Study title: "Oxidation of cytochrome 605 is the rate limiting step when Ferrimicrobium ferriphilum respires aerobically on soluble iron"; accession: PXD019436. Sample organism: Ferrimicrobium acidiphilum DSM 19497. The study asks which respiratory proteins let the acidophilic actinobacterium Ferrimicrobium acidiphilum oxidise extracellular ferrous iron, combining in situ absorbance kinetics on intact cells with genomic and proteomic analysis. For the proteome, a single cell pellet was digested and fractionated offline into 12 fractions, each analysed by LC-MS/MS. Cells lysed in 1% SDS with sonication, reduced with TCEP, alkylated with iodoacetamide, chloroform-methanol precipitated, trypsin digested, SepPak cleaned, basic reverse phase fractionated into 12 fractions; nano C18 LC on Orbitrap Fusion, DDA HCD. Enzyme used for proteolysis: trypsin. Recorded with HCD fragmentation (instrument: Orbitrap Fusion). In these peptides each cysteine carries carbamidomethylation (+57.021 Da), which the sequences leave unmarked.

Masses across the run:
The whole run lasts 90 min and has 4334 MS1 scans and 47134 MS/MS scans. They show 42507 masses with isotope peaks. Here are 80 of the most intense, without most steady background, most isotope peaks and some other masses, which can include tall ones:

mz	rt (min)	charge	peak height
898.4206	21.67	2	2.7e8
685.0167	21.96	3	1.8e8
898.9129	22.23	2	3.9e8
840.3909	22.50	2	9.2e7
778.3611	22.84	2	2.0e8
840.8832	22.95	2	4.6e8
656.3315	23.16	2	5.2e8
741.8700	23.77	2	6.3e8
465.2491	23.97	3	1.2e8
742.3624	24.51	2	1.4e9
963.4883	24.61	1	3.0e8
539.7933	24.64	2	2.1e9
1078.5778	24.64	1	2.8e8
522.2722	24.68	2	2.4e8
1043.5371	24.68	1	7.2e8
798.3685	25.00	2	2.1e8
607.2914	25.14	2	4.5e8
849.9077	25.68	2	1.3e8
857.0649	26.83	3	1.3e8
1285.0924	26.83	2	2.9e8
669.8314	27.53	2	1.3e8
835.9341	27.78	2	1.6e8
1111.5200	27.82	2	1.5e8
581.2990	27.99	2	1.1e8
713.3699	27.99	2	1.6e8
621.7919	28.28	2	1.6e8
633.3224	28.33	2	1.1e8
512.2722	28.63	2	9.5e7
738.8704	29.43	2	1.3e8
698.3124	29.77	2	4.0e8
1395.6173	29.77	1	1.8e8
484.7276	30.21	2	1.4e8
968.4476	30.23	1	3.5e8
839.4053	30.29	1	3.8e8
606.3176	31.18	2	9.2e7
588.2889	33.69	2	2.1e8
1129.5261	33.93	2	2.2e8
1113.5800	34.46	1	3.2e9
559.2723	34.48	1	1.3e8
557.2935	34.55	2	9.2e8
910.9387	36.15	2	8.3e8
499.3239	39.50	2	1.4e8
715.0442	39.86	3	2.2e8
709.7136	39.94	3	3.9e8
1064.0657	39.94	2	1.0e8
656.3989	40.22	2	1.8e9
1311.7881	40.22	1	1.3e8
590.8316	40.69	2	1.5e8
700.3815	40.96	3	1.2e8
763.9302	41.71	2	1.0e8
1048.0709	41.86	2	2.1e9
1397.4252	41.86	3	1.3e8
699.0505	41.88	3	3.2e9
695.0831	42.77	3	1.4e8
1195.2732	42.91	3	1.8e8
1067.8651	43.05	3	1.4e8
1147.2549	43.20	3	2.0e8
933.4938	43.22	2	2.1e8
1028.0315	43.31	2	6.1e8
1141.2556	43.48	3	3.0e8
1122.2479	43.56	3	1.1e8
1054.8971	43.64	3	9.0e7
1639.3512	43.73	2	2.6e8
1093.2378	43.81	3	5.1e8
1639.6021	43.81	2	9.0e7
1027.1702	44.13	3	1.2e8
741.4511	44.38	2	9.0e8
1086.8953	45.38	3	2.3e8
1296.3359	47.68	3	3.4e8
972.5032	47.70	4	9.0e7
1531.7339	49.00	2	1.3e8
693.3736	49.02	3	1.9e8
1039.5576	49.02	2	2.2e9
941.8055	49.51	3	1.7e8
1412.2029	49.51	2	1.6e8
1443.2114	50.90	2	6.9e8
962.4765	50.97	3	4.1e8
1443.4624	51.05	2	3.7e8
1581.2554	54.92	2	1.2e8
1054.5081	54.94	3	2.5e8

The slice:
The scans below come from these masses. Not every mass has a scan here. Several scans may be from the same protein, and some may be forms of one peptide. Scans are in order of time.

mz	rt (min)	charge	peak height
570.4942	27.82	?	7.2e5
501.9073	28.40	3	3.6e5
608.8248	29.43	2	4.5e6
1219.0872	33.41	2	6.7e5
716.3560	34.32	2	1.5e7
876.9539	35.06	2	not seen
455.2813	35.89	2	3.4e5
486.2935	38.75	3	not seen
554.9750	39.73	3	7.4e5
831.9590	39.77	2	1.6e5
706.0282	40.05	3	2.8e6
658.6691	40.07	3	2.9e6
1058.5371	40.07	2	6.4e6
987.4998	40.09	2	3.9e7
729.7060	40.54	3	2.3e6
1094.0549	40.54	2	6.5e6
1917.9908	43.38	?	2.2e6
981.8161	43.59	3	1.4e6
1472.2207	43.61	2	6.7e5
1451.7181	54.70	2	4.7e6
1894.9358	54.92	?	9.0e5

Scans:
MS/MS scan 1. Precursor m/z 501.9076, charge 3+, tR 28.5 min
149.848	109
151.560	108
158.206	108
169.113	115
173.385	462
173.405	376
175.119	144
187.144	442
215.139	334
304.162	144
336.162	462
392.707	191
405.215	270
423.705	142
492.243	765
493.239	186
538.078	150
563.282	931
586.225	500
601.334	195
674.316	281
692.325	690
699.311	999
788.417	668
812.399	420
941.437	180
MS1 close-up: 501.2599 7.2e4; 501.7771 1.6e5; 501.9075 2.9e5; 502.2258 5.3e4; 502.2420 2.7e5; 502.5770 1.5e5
Leading candidate: GFDHEILEASTQ[+0.9840]R - 0.99
Interpreted peaks:
149.848	109	n/a
151.560	108	n/a
158.206	108	n/a
169.113	115	n/a
173.385	462	n/a
173.405	376	n/a
175.119	144	y1
187.144	442	n/a
215.139	334	n/a
304.162	144	y2
336.162	462	n/a
392.707	191	n/a
405.215	270	y3
423.705	142	n/a
492.243	765	y4
493.239	186	n/a
538.078	150	n/a
563.282	931	y5
586.225	500	b5
601.334	195	n/a
674.316	281	y6-H2O
692.325	690	y6
699.311	999	b6
788.417	668	n/a
812.399	420	b7
941.437	180	b8

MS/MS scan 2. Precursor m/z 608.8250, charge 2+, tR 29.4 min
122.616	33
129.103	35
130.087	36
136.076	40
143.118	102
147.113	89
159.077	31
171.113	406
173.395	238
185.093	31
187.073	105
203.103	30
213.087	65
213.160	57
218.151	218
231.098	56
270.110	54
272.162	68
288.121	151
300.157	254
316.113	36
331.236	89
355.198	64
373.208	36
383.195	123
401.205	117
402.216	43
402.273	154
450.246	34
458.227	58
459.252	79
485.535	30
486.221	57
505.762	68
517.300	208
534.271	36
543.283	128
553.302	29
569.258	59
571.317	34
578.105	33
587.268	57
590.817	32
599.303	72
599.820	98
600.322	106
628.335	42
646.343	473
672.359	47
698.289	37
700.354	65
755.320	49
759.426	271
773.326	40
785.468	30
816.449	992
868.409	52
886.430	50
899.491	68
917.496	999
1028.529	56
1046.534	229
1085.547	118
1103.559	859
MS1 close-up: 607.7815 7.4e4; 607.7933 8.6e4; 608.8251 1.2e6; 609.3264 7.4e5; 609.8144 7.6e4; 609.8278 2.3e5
Leading candidate: LGETGLEDAIAK - 0.99
Interpreted peaks:
122.616	33	n/a
129.103	35	y1-H2O
130.087	36	y1-NH3
136.076	40	n/a
143.118	102	a2
147.113	89	y1
159.077	31	int(TG)
171.113	406	b2
173.395	238	n/a
185.093	31	n/a
187.073	105	int(GE)
203.103	30	int(ET-CO)
213.087	65	int(ET-H2O)
213.160	57	n/a
218.151	218	y2
231.098	56	int(ET)
270.110	54	int(GET-H2O)
272.162	68	a3
288.121	151	int(GET)
300.157	254	b3
316.113	36	int(EDA)
331.236	89	y3
355.198	64	n/a
373.208	36	a4
383.195	123	b4-H2O
401.205	117	b4
402.216	43	n/a
402.273	154	y4
450.246	34	y9-H2O^2
458.227	58	b5
459.252	79	y9^2
485.535	30	n/a
486.221	57	n/a
505.762	68	n/a
517.300	208	y5
534.271	36	n/a
543.283	128	y11-H2O^2
553.302	29	b6-H2O
569.258	59	n/a
571.317	34	b6
578.105	33	n/a
587.268	57	n/a
590.817	32	n/a
599.303	72	n/a
599.820	98	precursor-H2O^2
600.322	106	precursor-H2O^2 isotope
628.335	42	y6-H2O
646.343	473	y6
672.359	47	a7
698.289	37	n/a
700.354	65	b7
755.320	49	n/a
759.426	271	y7
773.326	40	n/a
785.468	30	n/a
816.449	992	y8
868.409	52	b9-H2O
886.430	50	n/a
899.491	68	y9-H2O
917.496	999	y9
1028.529	56	y10-H2O
1046.534	229	y10
1085.547	118	y11-H2O
1103.559	859	y11

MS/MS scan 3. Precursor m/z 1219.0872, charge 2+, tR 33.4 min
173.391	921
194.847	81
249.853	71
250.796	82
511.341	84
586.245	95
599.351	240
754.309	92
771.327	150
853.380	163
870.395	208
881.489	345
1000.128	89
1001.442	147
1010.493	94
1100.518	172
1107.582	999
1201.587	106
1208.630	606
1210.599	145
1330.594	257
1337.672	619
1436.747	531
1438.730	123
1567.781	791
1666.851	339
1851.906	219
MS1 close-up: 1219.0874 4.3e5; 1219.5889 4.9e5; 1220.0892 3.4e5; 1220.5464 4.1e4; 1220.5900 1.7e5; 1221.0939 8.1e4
Leading candidate: none found

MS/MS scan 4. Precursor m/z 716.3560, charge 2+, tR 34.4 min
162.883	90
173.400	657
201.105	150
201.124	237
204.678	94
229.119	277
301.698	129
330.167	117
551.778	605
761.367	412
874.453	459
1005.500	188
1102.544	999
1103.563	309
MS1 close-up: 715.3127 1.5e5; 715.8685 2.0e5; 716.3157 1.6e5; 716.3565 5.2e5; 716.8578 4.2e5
Leading candidate: DLTPMIGQ[+0.9840]DIEAK - 0.80
Interpreted peaks:
162.883	90	n/a
173.400	657	n/a
201.105	150	n/a
201.124	237	a2
204.678	94	n/a
229.119	277	b2
301.698	129	n/a
330.167	117	b3
551.778	605	y10^2
761.367	412	y7
874.453	459	y8
1005.500	188	y9
1102.544	999	y10
1103.563	309	n/a

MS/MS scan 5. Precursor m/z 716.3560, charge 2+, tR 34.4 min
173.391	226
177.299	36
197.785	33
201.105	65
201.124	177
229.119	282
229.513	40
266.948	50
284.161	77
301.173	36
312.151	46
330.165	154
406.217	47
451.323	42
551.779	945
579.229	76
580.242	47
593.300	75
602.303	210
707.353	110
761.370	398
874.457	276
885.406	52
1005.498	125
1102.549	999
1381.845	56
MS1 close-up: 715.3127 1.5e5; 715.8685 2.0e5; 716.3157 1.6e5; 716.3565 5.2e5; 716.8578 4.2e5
Leading candidate: DLTPMIGQ[+0.9840]DIEAK - 0.80
Interpreted peaks:
173.391	226	n/a
177.299	36	n/a
197.785	33	n/a
201.105	65	n/a
201.124	177	a2
229.119	282	b2
229.513	40	n/a
266.948	50	n/a
284.161	77	n/a
301.173	36	n/a
312.151	46	n/a
330.165	154	b3
406.217	47	n/a
451.323	42	n/a
551.779	945	y10^2
579.229	76	n/a
580.242	47	n/a
593.300	75	y11-H2O^2
602.303	210	y11^2
707.353	110	precursor-H2O^2
761.370	398	y7
874.457	276	y8
885.406	52	n/a
1005.498	125	y9
1102.549	999	y10
1381.845	56	n/a

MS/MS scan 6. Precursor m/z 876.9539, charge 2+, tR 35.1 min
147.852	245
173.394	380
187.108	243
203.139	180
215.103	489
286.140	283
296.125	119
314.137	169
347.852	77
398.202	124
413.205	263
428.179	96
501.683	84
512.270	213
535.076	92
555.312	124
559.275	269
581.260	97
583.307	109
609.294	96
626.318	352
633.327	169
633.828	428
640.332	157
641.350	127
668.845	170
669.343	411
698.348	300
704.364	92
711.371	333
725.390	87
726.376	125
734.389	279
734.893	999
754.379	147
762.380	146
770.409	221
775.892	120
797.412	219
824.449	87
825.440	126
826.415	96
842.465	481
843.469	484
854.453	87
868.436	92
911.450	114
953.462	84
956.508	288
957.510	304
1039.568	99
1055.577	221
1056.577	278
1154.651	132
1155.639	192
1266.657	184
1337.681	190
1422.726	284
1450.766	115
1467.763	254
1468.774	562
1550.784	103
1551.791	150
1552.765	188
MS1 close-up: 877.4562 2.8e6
Leading candidate: DVAPSEVVNPGDKIEAL - 0.99
Interpreted peaks:
147.852	245	n/a
173.394	380	n/a
187.108	243	a2
203.139	180	y2
215.103	489	b2
286.140	283	b3
296.125	119	int(PSE-H2O)
314.137	169	int(PSE)
347.852	77	n/a
398.202	124	int(PGDK)
413.205	263	int(PSEV)
428.179	96	n/a
501.683	84	n/a
512.270	213	int(PSEVV)
535.076	92	n/a
555.312	124	n/a
559.275	269	n/a
581.260	97	b6-H2O
583.307	109	n/a
609.294	96	n/a
626.318	352	int(PSEVVN)
633.327	169	n/a
633.828	428	y12-NH3^2
640.332	157	int(PGDKIE)
641.350	127	n/a
668.845	170	n/a
669.343	411	n/a
698.348	300	b7
704.364	92	n/a
711.371	333	b14^2
725.390	87	y14-H2O^2
726.376	125	n/a
734.389	279	y14^2
734.893	999	n/a
754.379	147	n/a
762.380	146	n/a
770.409	221	n/a
775.892	120	b15^2
797.412	219	b8
824.449	87	y8-H2O
825.440	126	y8-NH3
826.415	96	n/a
842.465	481	y8
843.469	484	y8 isotope
854.453	87	n/a
868.436	92	precursor-NH3^2
911.450	114	b9
953.462	84	n/a
956.508	288	y9
957.510	304	y9 isotope
1039.568	99	n/a
1055.577	221	y10
1056.577	278	y10 isotope
1154.651	132	y11
1155.639	192	n/a
1266.657	184	y12-NH3
1337.681	190	n/a
1422.726	284	n/a
1450.766	115	y14-NH3
1467.763	254	y14
1468.774	562	n/a
1550.784	103	b15
1551.791	150	b15 isotope
1552.765	188	n/a

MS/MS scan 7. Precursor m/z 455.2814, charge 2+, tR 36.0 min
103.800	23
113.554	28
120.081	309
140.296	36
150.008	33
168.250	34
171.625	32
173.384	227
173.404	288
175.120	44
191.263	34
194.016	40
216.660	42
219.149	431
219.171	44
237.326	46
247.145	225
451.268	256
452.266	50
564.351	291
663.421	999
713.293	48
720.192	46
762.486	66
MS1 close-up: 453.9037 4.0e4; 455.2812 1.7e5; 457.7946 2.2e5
Leading candidate: FVAKLGFK - 0.75
Interpreted peaks:
103.800	23	n/a
113.554	28	n/a
120.081	309	immonium F
140.296	36	n/a
150.008	33	n/a
168.250	34	n/a
171.625	32	n/a
173.384	227	n/a
173.404	288	n/a
175.120	44	n/a
191.263	34	n/a
194.016	40	n/a
216.660	42	n/a
219.149	431	a2
219.171	44	n/a
237.326	46	n/a
247.145	225	b2
451.268	256	n/a
452.266	50	n/a
564.351	291	n/a
663.421	999	y6
713.293	48	n/a
720.192	46	n/a
762.486	66	y7

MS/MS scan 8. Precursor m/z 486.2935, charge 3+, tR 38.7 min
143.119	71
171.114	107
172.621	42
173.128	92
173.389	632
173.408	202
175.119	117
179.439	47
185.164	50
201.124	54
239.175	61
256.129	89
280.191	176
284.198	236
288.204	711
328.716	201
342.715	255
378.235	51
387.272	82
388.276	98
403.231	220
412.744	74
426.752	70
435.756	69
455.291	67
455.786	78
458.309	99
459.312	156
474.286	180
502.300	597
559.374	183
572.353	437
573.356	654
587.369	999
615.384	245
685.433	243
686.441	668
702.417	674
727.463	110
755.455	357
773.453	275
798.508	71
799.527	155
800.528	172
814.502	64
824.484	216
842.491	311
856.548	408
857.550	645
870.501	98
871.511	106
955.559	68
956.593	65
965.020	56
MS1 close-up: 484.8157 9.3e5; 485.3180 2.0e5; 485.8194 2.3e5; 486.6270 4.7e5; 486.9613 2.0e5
Leading candidate: LRGFLPASLVDLR - 0.99
Interpreted peaks:
143.119	71	n/a
171.114	107	n/a
172.621	42	n/a
173.128	92	int(SL-CO)
173.389	632	n/a
173.408	202	n/a
175.119	117	y1
179.439	47	n/a
185.164	50	n/a
201.124	54	int(SL)
239.175	61	n/a
256.129	89	int(PAS)
280.191	176	n/a
284.198	236	n/a
288.204	711	y2
328.716	201	n/a
342.715	255	b6^2
378.235	51	b7^2
387.272	82	n/a
388.276	98	n/a
403.231	220	y3
412.744	74	b8-H2O^2
426.752	70	y8-H2O^2
435.756	69	y8^2
455.291	67	n/a
455.786	78	n/a
458.309	99	n/a
459.312	156	n/a
474.286	180	b4
502.300	597	y4
559.374	183	a5
572.353	437	n/a
573.356	654	n/a
587.369	999	b5
615.384	245	y5
685.433	243	n/a
686.441	668	n/a
702.417	674	y6
727.463	110	a7
755.455	357	b7
773.453	275	y7
798.508	71	n/a
799.527	155	n/a
800.528	172	n/a
814.502	64	n/a
824.484	216	b8-H2O
842.491	311	b8
856.548	408	n/a
857.550	645	n/a
870.501	98	y8
871.511	106	y8 isotope
955.559	68	n/a
956.593	65	n/a
965.020	56	n/a

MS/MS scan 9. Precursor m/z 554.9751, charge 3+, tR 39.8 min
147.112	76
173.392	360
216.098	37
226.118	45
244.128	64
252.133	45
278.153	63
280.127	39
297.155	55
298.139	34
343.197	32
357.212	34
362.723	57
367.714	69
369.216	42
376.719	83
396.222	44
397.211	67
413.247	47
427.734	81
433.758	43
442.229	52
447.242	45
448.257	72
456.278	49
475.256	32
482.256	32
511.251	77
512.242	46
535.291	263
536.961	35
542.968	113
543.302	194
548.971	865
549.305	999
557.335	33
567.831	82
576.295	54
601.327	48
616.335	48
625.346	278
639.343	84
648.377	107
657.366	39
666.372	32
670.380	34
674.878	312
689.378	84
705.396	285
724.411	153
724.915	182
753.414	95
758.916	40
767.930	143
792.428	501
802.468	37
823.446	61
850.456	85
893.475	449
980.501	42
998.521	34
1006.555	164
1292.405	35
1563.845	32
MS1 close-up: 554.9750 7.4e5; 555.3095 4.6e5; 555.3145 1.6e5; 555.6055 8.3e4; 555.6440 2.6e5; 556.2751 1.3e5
Leading candidate: QSVVDKLTSGLSGLMK - 0.99
Interpreted peaks:
147.112	76	y1
173.392	360	n/a
216.098	37	b2
226.118	45	n/a
244.128	64	int(DK)
252.133	45	n/a
278.153	63	y2
280.127	39	n/a
297.155	55	b3-H2O
298.139	34	b3-NH3
343.197	32	int(VDK)
357.212	34	int(DKL)
362.723	57	n/a
367.714	69	n/a
369.216	42	n/a
376.719	83	b7-H2O^2
396.222	44	b4-H2O
397.211	67	b4-NH3
413.247	47	n/a
427.734	81	b8-NH3^2
433.758	43	n/a
442.229	52	n/a
447.242	45	y9^2
448.257	72	y4
456.278	49	int(VDKL)
475.256	32	n/a
482.256	32	n/a
511.251	77	b5-H2O
512.242	46	n/a
535.291	263	y5
536.961	35	n/a
542.968	113	n/a
543.302	194	n/a
548.971	865	precursor-H2O^3
549.305	999	precursor-H2O^3 isotope
557.335	33	n/a
567.831	82	y11^2
576.295	54	n/a
601.327	48	n/a
616.335	48	y12-H2O^2
625.346	278	y12^2
639.343	84	b6-H2O
648.377	107	y6
657.366	39	n/a
666.372	32	y13-NH3^2
670.380	34	n/a
674.878	312	y13^2
689.378	84	n/a
705.396	285	y7
724.411	153	y14^2
724.915	182	y14^2 isotope
753.414	95	b7-NH3
758.916	40	n/a
767.930	143	y15^2
792.428	501	y8
802.468	37	n/a
823.446	61	n/a
850.456	85	n/a
893.475	449	y9
980.501	42	n/a
998.521	34	b10-NH3
1006.555	164	y10
1292.405	35	n/a
1563.845	32	n/a

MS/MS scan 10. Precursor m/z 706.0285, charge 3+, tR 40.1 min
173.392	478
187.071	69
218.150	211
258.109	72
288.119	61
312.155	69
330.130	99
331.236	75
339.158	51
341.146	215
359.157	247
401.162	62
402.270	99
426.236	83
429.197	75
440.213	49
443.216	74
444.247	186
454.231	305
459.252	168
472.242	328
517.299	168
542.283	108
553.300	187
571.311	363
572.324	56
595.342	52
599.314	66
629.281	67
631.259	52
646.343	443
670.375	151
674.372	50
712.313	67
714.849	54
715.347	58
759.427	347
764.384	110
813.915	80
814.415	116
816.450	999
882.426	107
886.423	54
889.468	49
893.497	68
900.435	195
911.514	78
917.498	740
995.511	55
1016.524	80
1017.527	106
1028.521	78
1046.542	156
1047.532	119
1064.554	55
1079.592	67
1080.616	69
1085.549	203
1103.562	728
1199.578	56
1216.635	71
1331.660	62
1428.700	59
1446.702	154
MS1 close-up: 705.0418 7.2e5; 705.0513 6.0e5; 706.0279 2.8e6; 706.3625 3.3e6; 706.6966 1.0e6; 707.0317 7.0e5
Relative to scan 2, the neutral mass is about 899.43 Da heavier. Shared peaks include scan 2's y5, y6, y7, y8, y9, y9^2, y10 and y11. Moved by the same mass: scan 2's b3 to 1199.578 (b12 here).
Leading candidate: AADTIVVDDLGETGLEDAIAK - 0.99
Interpreted peaks:
173.392	478	n/a
187.071	69	int(AD)
218.150	211	y2
258.109	72	b3
288.119	61	int(ADT)
312.155	69	n/a
330.130	99	int(VDD)
331.236	75	y3
339.158	51	n/a
341.146	215	b4-H2O
359.157	247	b4
401.162	62	n/a
402.270	99	y4
426.236	83	n/a
429.197	75	int(VVDD)
440.213	49	n/a
443.216	74	int(VDDL)
444.247	186	a5
454.231	305	b5-H2O
459.252	168	y9^2
472.242	328	b5
517.299	168	y5
542.283	108	n/a
553.300	187	b6-H2O
571.311	363	b6
572.324	56	n/a
595.342	52	n/a
599.314	66	n/a
629.281	67	n/a
631.259	52	n/a
646.343	443	y6
670.375	151	b7
674.372	50	n/a
712.313	67	n/a
714.849	54	y14-H2O^2
715.347	58	y14-NH3^2
759.427	347	y7
764.384	110	y15-H2O^2
813.915	80	y16-H2O^2
814.415	116	y16-NH3^2
816.450	999	y8
882.426	107	b9-H2O
886.423	54	n/a
889.468	49	n/a
893.497	68	n/a
900.435	195	b9
911.514	78	n/a
917.498	740	y9
995.511	55	b10-H2O
1016.524	80	n/a
1017.527	106	n/a
1028.521	78	y10-H2O
1046.542	156	y10
1047.532	119	n/a
1064.554	55	n/a
1079.592	67	n/a
1080.616	69	n/a
1085.549	203	y11-H2O
1103.562	728	y11
1199.578	56	b12
1216.635	71	y12
1331.660	62	n/a
1428.700	59	y14-H2O
1446.702	154	y14

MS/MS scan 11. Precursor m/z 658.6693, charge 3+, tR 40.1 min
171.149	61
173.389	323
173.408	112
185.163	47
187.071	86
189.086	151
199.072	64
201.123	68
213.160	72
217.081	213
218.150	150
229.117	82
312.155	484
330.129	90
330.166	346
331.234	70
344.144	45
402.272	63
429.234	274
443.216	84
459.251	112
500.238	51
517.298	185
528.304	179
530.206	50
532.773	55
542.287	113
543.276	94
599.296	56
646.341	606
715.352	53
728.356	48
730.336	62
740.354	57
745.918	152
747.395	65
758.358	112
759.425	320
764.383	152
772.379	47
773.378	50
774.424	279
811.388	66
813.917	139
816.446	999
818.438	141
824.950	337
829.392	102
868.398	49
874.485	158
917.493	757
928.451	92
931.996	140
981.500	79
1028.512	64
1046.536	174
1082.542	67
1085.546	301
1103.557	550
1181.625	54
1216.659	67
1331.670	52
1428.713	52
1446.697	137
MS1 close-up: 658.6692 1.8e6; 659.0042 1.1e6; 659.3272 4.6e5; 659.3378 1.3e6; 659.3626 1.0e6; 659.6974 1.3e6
Relative to scan 10, this peptide measures about 142.08 Da lighter. The two peak together, so the shorter may have broken off the longer in the ion source. Shared peaks include that scan's y6, y7, y8, y9, y9^2, y10, y11 and y14. Moved by the same mass: that scan's b4 to 217.081 (b2 here), b5 to 330.166 (b3 here), b6 to 429.234 (b4 here), b7 to 528.304 (b5 here), b9 to 758.358 (b7 here).
Leading candidate: DTIVVDDLGETGLEDAIAK - 0.99
Interpreted peaks:
171.149	61	n/a
173.389	323	n/a
173.408	112	n/a
185.163	47	int(IV-CO)
187.071	86	int(GE)
189.086	151	a2
199.072	64	b2-H2O
201.123	68	y2-NH3
213.160	72	int(IV)
217.081	213	b2
218.150	150	y2
229.117	82	int(DL)
312.155	484	b3-H2O
330.129	90	int(VDD)
330.166	346	b3
331.234	70	y3
344.144	45	int(DDL)
402.272	63	y4
429.234	274	b4
443.216	84	int(VDDL)
459.251	112	y9^2
500.238	51	n/a
517.298	185	y5
528.304	179	b5
530.206	50	n/a
532.773	55	n/a
542.287	113	n/a
543.276	94	y11-H2O^2
599.296	56	n/a
646.341	606	y6
715.352	53	n/a
728.356	48	n/a
730.336	62	n/a
740.354	57	n/a
745.918	152	n/a
747.395	65	n/a
758.358	112	b7
759.425	320	y7
764.383	152	y15-H2O^2
772.379	47	n/a
773.378	50	y15^2
774.424	279	n/a
811.388	66	n/a
813.917	139	y16-H2O^2
816.446	999	y8
818.438	141	n/a
824.950	337	n/a
829.392	102	n/a
868.398	49	n/a
874.485	158	n/a
917.493	757	y9
928.451	92	n/a
931.996	140	n/a
981.500	79	n/a
1028.512	64	n/a
1046.536	174	y10
1082.542	67	n/a
1085.546	301	y11-H2O
1103.557	550	y11
1181.625	54	n/a
1216.659	67	n/a
1331.670	52	y13
1428.713	52	n/a
1446.697	137	y14

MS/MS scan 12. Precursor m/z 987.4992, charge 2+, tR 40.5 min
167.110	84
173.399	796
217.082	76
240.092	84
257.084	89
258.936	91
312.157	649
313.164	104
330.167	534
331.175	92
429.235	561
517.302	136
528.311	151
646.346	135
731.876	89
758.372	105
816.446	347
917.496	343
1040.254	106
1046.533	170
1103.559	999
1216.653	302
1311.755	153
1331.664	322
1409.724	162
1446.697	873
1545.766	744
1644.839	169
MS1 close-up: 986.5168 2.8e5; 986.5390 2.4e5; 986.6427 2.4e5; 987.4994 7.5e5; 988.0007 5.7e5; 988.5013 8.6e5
The same neutral mass as scan 11, in a different charge state and at about the same time. Shared peaks include scan 11's y5, y6, y8, y9, y10, y11, y13 and y14.
Leading candidate: DTIVVDDLGETGLEDAIAK - 0.99
Interpreted peaks:
167.110	84	n/a
173.399	796	n/a
217.082	76	b2
240.092	84	n/a
257.084	89	n/a
258.936	91	n/a
312.157	649	b3-H2O
313.164	104	n/a
330.167	534	b3
331.175	92	n/a
429.235	561	b4
517.302	136	y5
528.311	151	b5
646.346	135	y6
731.876	89	n/a
758.372	105	n/a
816.446	347	y8
917.496	343	y9
1040.254	106	n/a
1046.533	170	y10
1103.559	999	y11
1216.653	302	y12
1311.755	153	n/a
1331.664	322	y13
1409.724	162	n/a
1446.697	873	y14
1545.766	744	y15
1644.839	169	y16

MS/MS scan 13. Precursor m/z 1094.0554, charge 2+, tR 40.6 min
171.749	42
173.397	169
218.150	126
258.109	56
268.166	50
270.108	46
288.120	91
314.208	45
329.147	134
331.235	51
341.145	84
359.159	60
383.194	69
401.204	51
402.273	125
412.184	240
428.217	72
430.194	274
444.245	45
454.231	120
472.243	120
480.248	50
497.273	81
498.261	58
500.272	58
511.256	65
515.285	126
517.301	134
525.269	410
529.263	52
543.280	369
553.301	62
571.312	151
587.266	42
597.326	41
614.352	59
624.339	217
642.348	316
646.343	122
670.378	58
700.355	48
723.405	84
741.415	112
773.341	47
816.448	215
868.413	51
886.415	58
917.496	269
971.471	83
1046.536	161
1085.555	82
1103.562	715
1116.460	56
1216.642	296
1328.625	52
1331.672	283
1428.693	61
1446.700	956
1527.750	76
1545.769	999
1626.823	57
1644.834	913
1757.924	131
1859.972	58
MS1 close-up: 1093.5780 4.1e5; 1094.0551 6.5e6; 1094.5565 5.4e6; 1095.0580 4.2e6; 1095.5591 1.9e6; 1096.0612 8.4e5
Compared with scan 10, this peptide measures about 71.03 Da heavier. Shared peaks include that scan's y5, y6, y8, y9, y10, y11, y12 and y14. Shifted by that mass: that scan's b3 to 329.147 (b4 here), b4 to 430.194 (b5 here), b5 to 543.280 (b6 here), b6 to 642.348 (b7 here), b7 to 741.415 (b8 here).
Leading candidate: AAADTIVVDDLGETGLEDAIAK - 0.99
Interpreted peaks:
171.749	42	n/a
173.397	169	n/a
218.150	126	y2
258.109	56	int(AAD)
268.166	50	n/a
270.108	46	int(ADT-H2O)
288.120	91	int(ADT)
314.208	45	y3-NH3
329.147	134	b4
331.235	51	y3
341.145	84	n/a
359.159	60	int(AADT)
383.194	69	n/a
401.204	51	int(ADTI)
402.273	125	y4
412.184	240	b5-H2O
428.217	72	n/a
430.194	274	b5
444.245	45	n/a
454.231	120	n/a
472.243	120	n/a
480.248	50	n/a
497.273	81	n/a
498.261	58	n/a
500.272	58	y5-NH3
511.256	65	n/a
515.285	126	a6
517.301	134	y5
525.269	410	b6-H2O
529.263	52	n/a
543.280	369	b6
553.301	62	n/a
571.312	151	n/a
587.266	42	n/a
597.326	41	n/a
614.352	59	a7
624.339	217	b7-H2O
642.348	316	b7
646.343	122	y6
670.378	58	n/a
700.355	48	n/a
723.405	84	b8-H2O
741.415	112	b8
773.341	47	n/a
816.448	215	y8
868.413	51	n/a
886.415	58	n/a
917.496	269	y9
971.471	83	b10
1046.536	161	y10
1085.555	82	n/a
1103.562	715	y11
1116.460	56	n/a
1216.642	296	y12
1328.625	52	n/a
1331.672	283	y13
1428.693	61	b15
1446.700	956	y14
1527.750	76	y15-H2O
1545.769	999	y15
1626.823	57	y16-H2O
1644.834	913	y16
1757.924	131	y17
1859.972	58	n/a

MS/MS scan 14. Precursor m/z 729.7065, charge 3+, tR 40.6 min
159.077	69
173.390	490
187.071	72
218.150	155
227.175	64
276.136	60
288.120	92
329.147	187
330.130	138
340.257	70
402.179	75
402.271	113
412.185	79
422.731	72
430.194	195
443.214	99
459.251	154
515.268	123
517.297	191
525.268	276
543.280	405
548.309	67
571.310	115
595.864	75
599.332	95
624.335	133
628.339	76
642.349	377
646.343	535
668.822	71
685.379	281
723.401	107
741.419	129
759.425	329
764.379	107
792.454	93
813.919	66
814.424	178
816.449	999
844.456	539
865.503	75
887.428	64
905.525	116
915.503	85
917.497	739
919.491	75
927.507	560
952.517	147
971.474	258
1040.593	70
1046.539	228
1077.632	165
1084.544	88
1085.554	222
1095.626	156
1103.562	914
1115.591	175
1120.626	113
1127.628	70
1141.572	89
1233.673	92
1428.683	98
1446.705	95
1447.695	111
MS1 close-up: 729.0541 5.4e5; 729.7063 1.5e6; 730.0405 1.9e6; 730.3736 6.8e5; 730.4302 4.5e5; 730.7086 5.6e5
Same neutral mass as scan 13, in a different charge state and at about the same time. Recurring here: that scan's y4, y5, y6, y8, y9, y10, y11 and y14.
Leading candidate: AAADTIVVDDLGETGLEDAIAK - 0.99
Interpreted peaks:
159.077	69	int(TG)
173.390	490	n/a
187.071	72	int(AD)
218.150	155	y2
227.175	64	n/a
276.136	60	n/a
288.120	92	int(ADT)
329.147	187	b4
330.130	138	int(VDD)
340.257	70	n/a
402.179	75	n/a
402.271	113	y4
412.185	79	b5-H2O
422.731	72	n/a
430.194	195	b5
443.214	99	int(VDDL)
459.251	154	y9^2
515.268	123	n/a
517.297	191	y5
525.268	276	b6-H2O
543.280	405	b6
548.309	67	n/a
571.310	115	n/a
595.864	75	n/a
599.332	95	n/a
624.335	133	b7-H2O
628.339	76	y6-H2O
642.349	377	b7
646.343	535	y6
668.822	71	n/a
685.379	281	n/a
723.401	107	b8-H2O
741.419	129	b8
759.425	329	y7
764.379	107	y15-H2O^2
792.454	93	n/a
813.919	66	y16-H2O^2
814.424	178	n/a
816.449	999	y8
844.456	539	n/a
865.503	75	n/a
887.428	64	n/a
905.525	116	n/a
915.503	85	n/a
917.497	739	y9
919.491	75	n/a
927.507	560	n/a
952.517	147	n/a
971.474	258	b10
1040.593	70	n/a
1046.539	228	y10
1077.632	165	n/a
1084.544	88	b11
1085.554	222	y11-H2O
1095.626	156	n/a
1103.562	914	y11
1115.591	175	n/a
1120.626	113	n/a
1127.628	70	n/a
1141.572	89	b12
1233.673	92	n/a
1428.683	98	b15
1446.705	95	y14
1447.695	111	n/a

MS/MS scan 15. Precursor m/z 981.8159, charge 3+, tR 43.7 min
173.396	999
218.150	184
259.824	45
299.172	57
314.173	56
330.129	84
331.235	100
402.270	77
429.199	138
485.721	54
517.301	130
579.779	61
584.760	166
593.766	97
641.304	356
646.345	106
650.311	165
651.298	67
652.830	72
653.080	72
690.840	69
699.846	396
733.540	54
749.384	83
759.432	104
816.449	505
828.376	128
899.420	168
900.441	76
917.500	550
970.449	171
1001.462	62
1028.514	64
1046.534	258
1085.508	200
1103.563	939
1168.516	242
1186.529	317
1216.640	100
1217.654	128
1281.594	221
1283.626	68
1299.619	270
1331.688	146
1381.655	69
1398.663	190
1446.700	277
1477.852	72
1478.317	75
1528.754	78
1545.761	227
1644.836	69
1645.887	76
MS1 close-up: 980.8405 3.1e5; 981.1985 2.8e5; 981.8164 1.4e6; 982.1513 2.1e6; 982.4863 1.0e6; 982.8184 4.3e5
Relative to scan 14, the neutral mass is about 756.33 Da heavier. Recurring here: scan 14's y5, y6, y7, y8, y9, y10, y11 and y14. Shifted by that mass: scan 14's b5 to 1186.529 (b13 here), b6 to 1299.619 (b14 here), b7 to 1398.663 (b15 here).
Leading candidate: VAAGVEDDAAADTIVVDDLGETGLEDAIAK - 0.99
Interpreted peaks:
173.396	999	n/a
218.150	184	y2
259.824	45	n/a
299.172	57	b4
314.173	56	int(VVD)
330.129	84	int(VDD)
331.235	100	y3
402.270	77	y4
429.199	138	int(VVDD)
485.721	54	n/a
517.301	130	y5
579.779	61	n/a
584.760	166	n/a
593.766	97	n/a
641.304	356	n/a
646.345	106	y6
650.311	165	n/a
651.298	67	n/a
652.830	72	n/a
653.080	72	n/a
690.840	69	n/a
699.846	396	n/a
733.540	54	n/a
749.384	83	n/a
759.432	104	y7
816.449	505	y8
828.376	128	b9
899.420	168	b10
900.441	76	n/a
917.500	550	y9
970.449	171	b11
1001.462	62	n/a
1028.514	64	y10-H2O
1046.534	258	y10
1085.508	200	n/a
1103.563	939	y11
1168.516	242	b13-H2O
1186.529	317	b13
1216.640	100	y12
1217.654	128	y12 isotope
1281.594	221	b14-H2O
1283.626	68	n/a
1299.619	270	b14
1331.688	146	y13
1381.655	69	n/a
1398.663	190	b15
1446.700	277	y14
1477.852	72	n/a
1478.317	75	n/a
1528.754	78	y15-NH3
1545.761	227	y15
1644.836	69	y16
1645.887	76	n/a

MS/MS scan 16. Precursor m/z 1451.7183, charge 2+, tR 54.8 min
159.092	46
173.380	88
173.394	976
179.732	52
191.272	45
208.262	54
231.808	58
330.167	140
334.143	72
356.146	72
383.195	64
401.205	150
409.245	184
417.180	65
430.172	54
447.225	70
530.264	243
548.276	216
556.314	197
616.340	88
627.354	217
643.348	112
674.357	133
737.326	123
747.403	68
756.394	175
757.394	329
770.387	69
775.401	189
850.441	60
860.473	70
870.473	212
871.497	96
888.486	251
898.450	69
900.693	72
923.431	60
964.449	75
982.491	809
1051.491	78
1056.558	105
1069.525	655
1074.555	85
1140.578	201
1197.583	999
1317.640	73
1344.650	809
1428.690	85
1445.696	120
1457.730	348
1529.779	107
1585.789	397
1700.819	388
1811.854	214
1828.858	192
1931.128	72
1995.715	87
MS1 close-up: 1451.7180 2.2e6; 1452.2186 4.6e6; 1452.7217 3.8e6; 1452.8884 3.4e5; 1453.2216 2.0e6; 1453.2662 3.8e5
Leading candidate: no confident match

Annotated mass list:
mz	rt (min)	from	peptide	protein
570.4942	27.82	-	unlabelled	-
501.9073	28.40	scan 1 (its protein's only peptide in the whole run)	GFDHEILEASTQ[+0.9840]R	rpsJ (rests on one peptide)
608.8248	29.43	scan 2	LGETGLEDAIAK	rpsA
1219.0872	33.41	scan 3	unlabelled	-
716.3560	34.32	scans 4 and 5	DLTPMIGQ[+0.9840]DIEAK (uncertain)	rpsA, if the peptide is right
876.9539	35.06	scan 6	DVAPSEVVNPGDKIEAL	rpsA
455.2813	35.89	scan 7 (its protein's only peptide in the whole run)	FVAKLGFK (uncertain)	rpiR, if the peptide is right (rests on one peptide)
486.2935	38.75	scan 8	LRGFLPASLVDLR	rpsA
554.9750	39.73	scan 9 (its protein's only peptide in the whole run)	QSVVDKLTSGLSGLMK	lpdG (rests on one peptide)
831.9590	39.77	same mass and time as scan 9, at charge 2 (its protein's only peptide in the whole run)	QSVVDKLTSGLSGLMK	lpdG (rests on one peptide)
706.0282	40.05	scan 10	AADTIVVDDLGETGLEDAIAK	rpsA
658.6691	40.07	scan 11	DTIVVDDLGETGLEDAIAK	rpsA
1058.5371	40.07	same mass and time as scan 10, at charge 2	AADTIVVDDLGETGLEDAIAK	rpsA
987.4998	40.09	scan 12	DTIVVDDLGETGLEDAIAK	rpsA
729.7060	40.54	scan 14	AAADTIVVDDLGETGLEDAIAK	rpsA
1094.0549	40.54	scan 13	AAADTIVVDDLGETGLEDAIAK	rpsA
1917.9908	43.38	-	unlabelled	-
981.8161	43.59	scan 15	VAAGVEDDAAADTIVVDDLGETGLEDAIAK	rpsA
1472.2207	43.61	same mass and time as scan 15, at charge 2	VAAGVEDDAAADTIVVDDLGETGLEDAIAK	rpsA
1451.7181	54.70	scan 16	unlabelled	-
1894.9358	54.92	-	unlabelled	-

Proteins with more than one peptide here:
- Scans 2, 6, 8, 10, 11, 12, 13, 14 and 15: 7 peptides of 30S ribosomal protein S1 (rpsA, A0A0D8FSJ1). These scans cover residues 6-35, 80-96 and 151-163 of its 414 residues. Scans 4 and 5 may belong here too.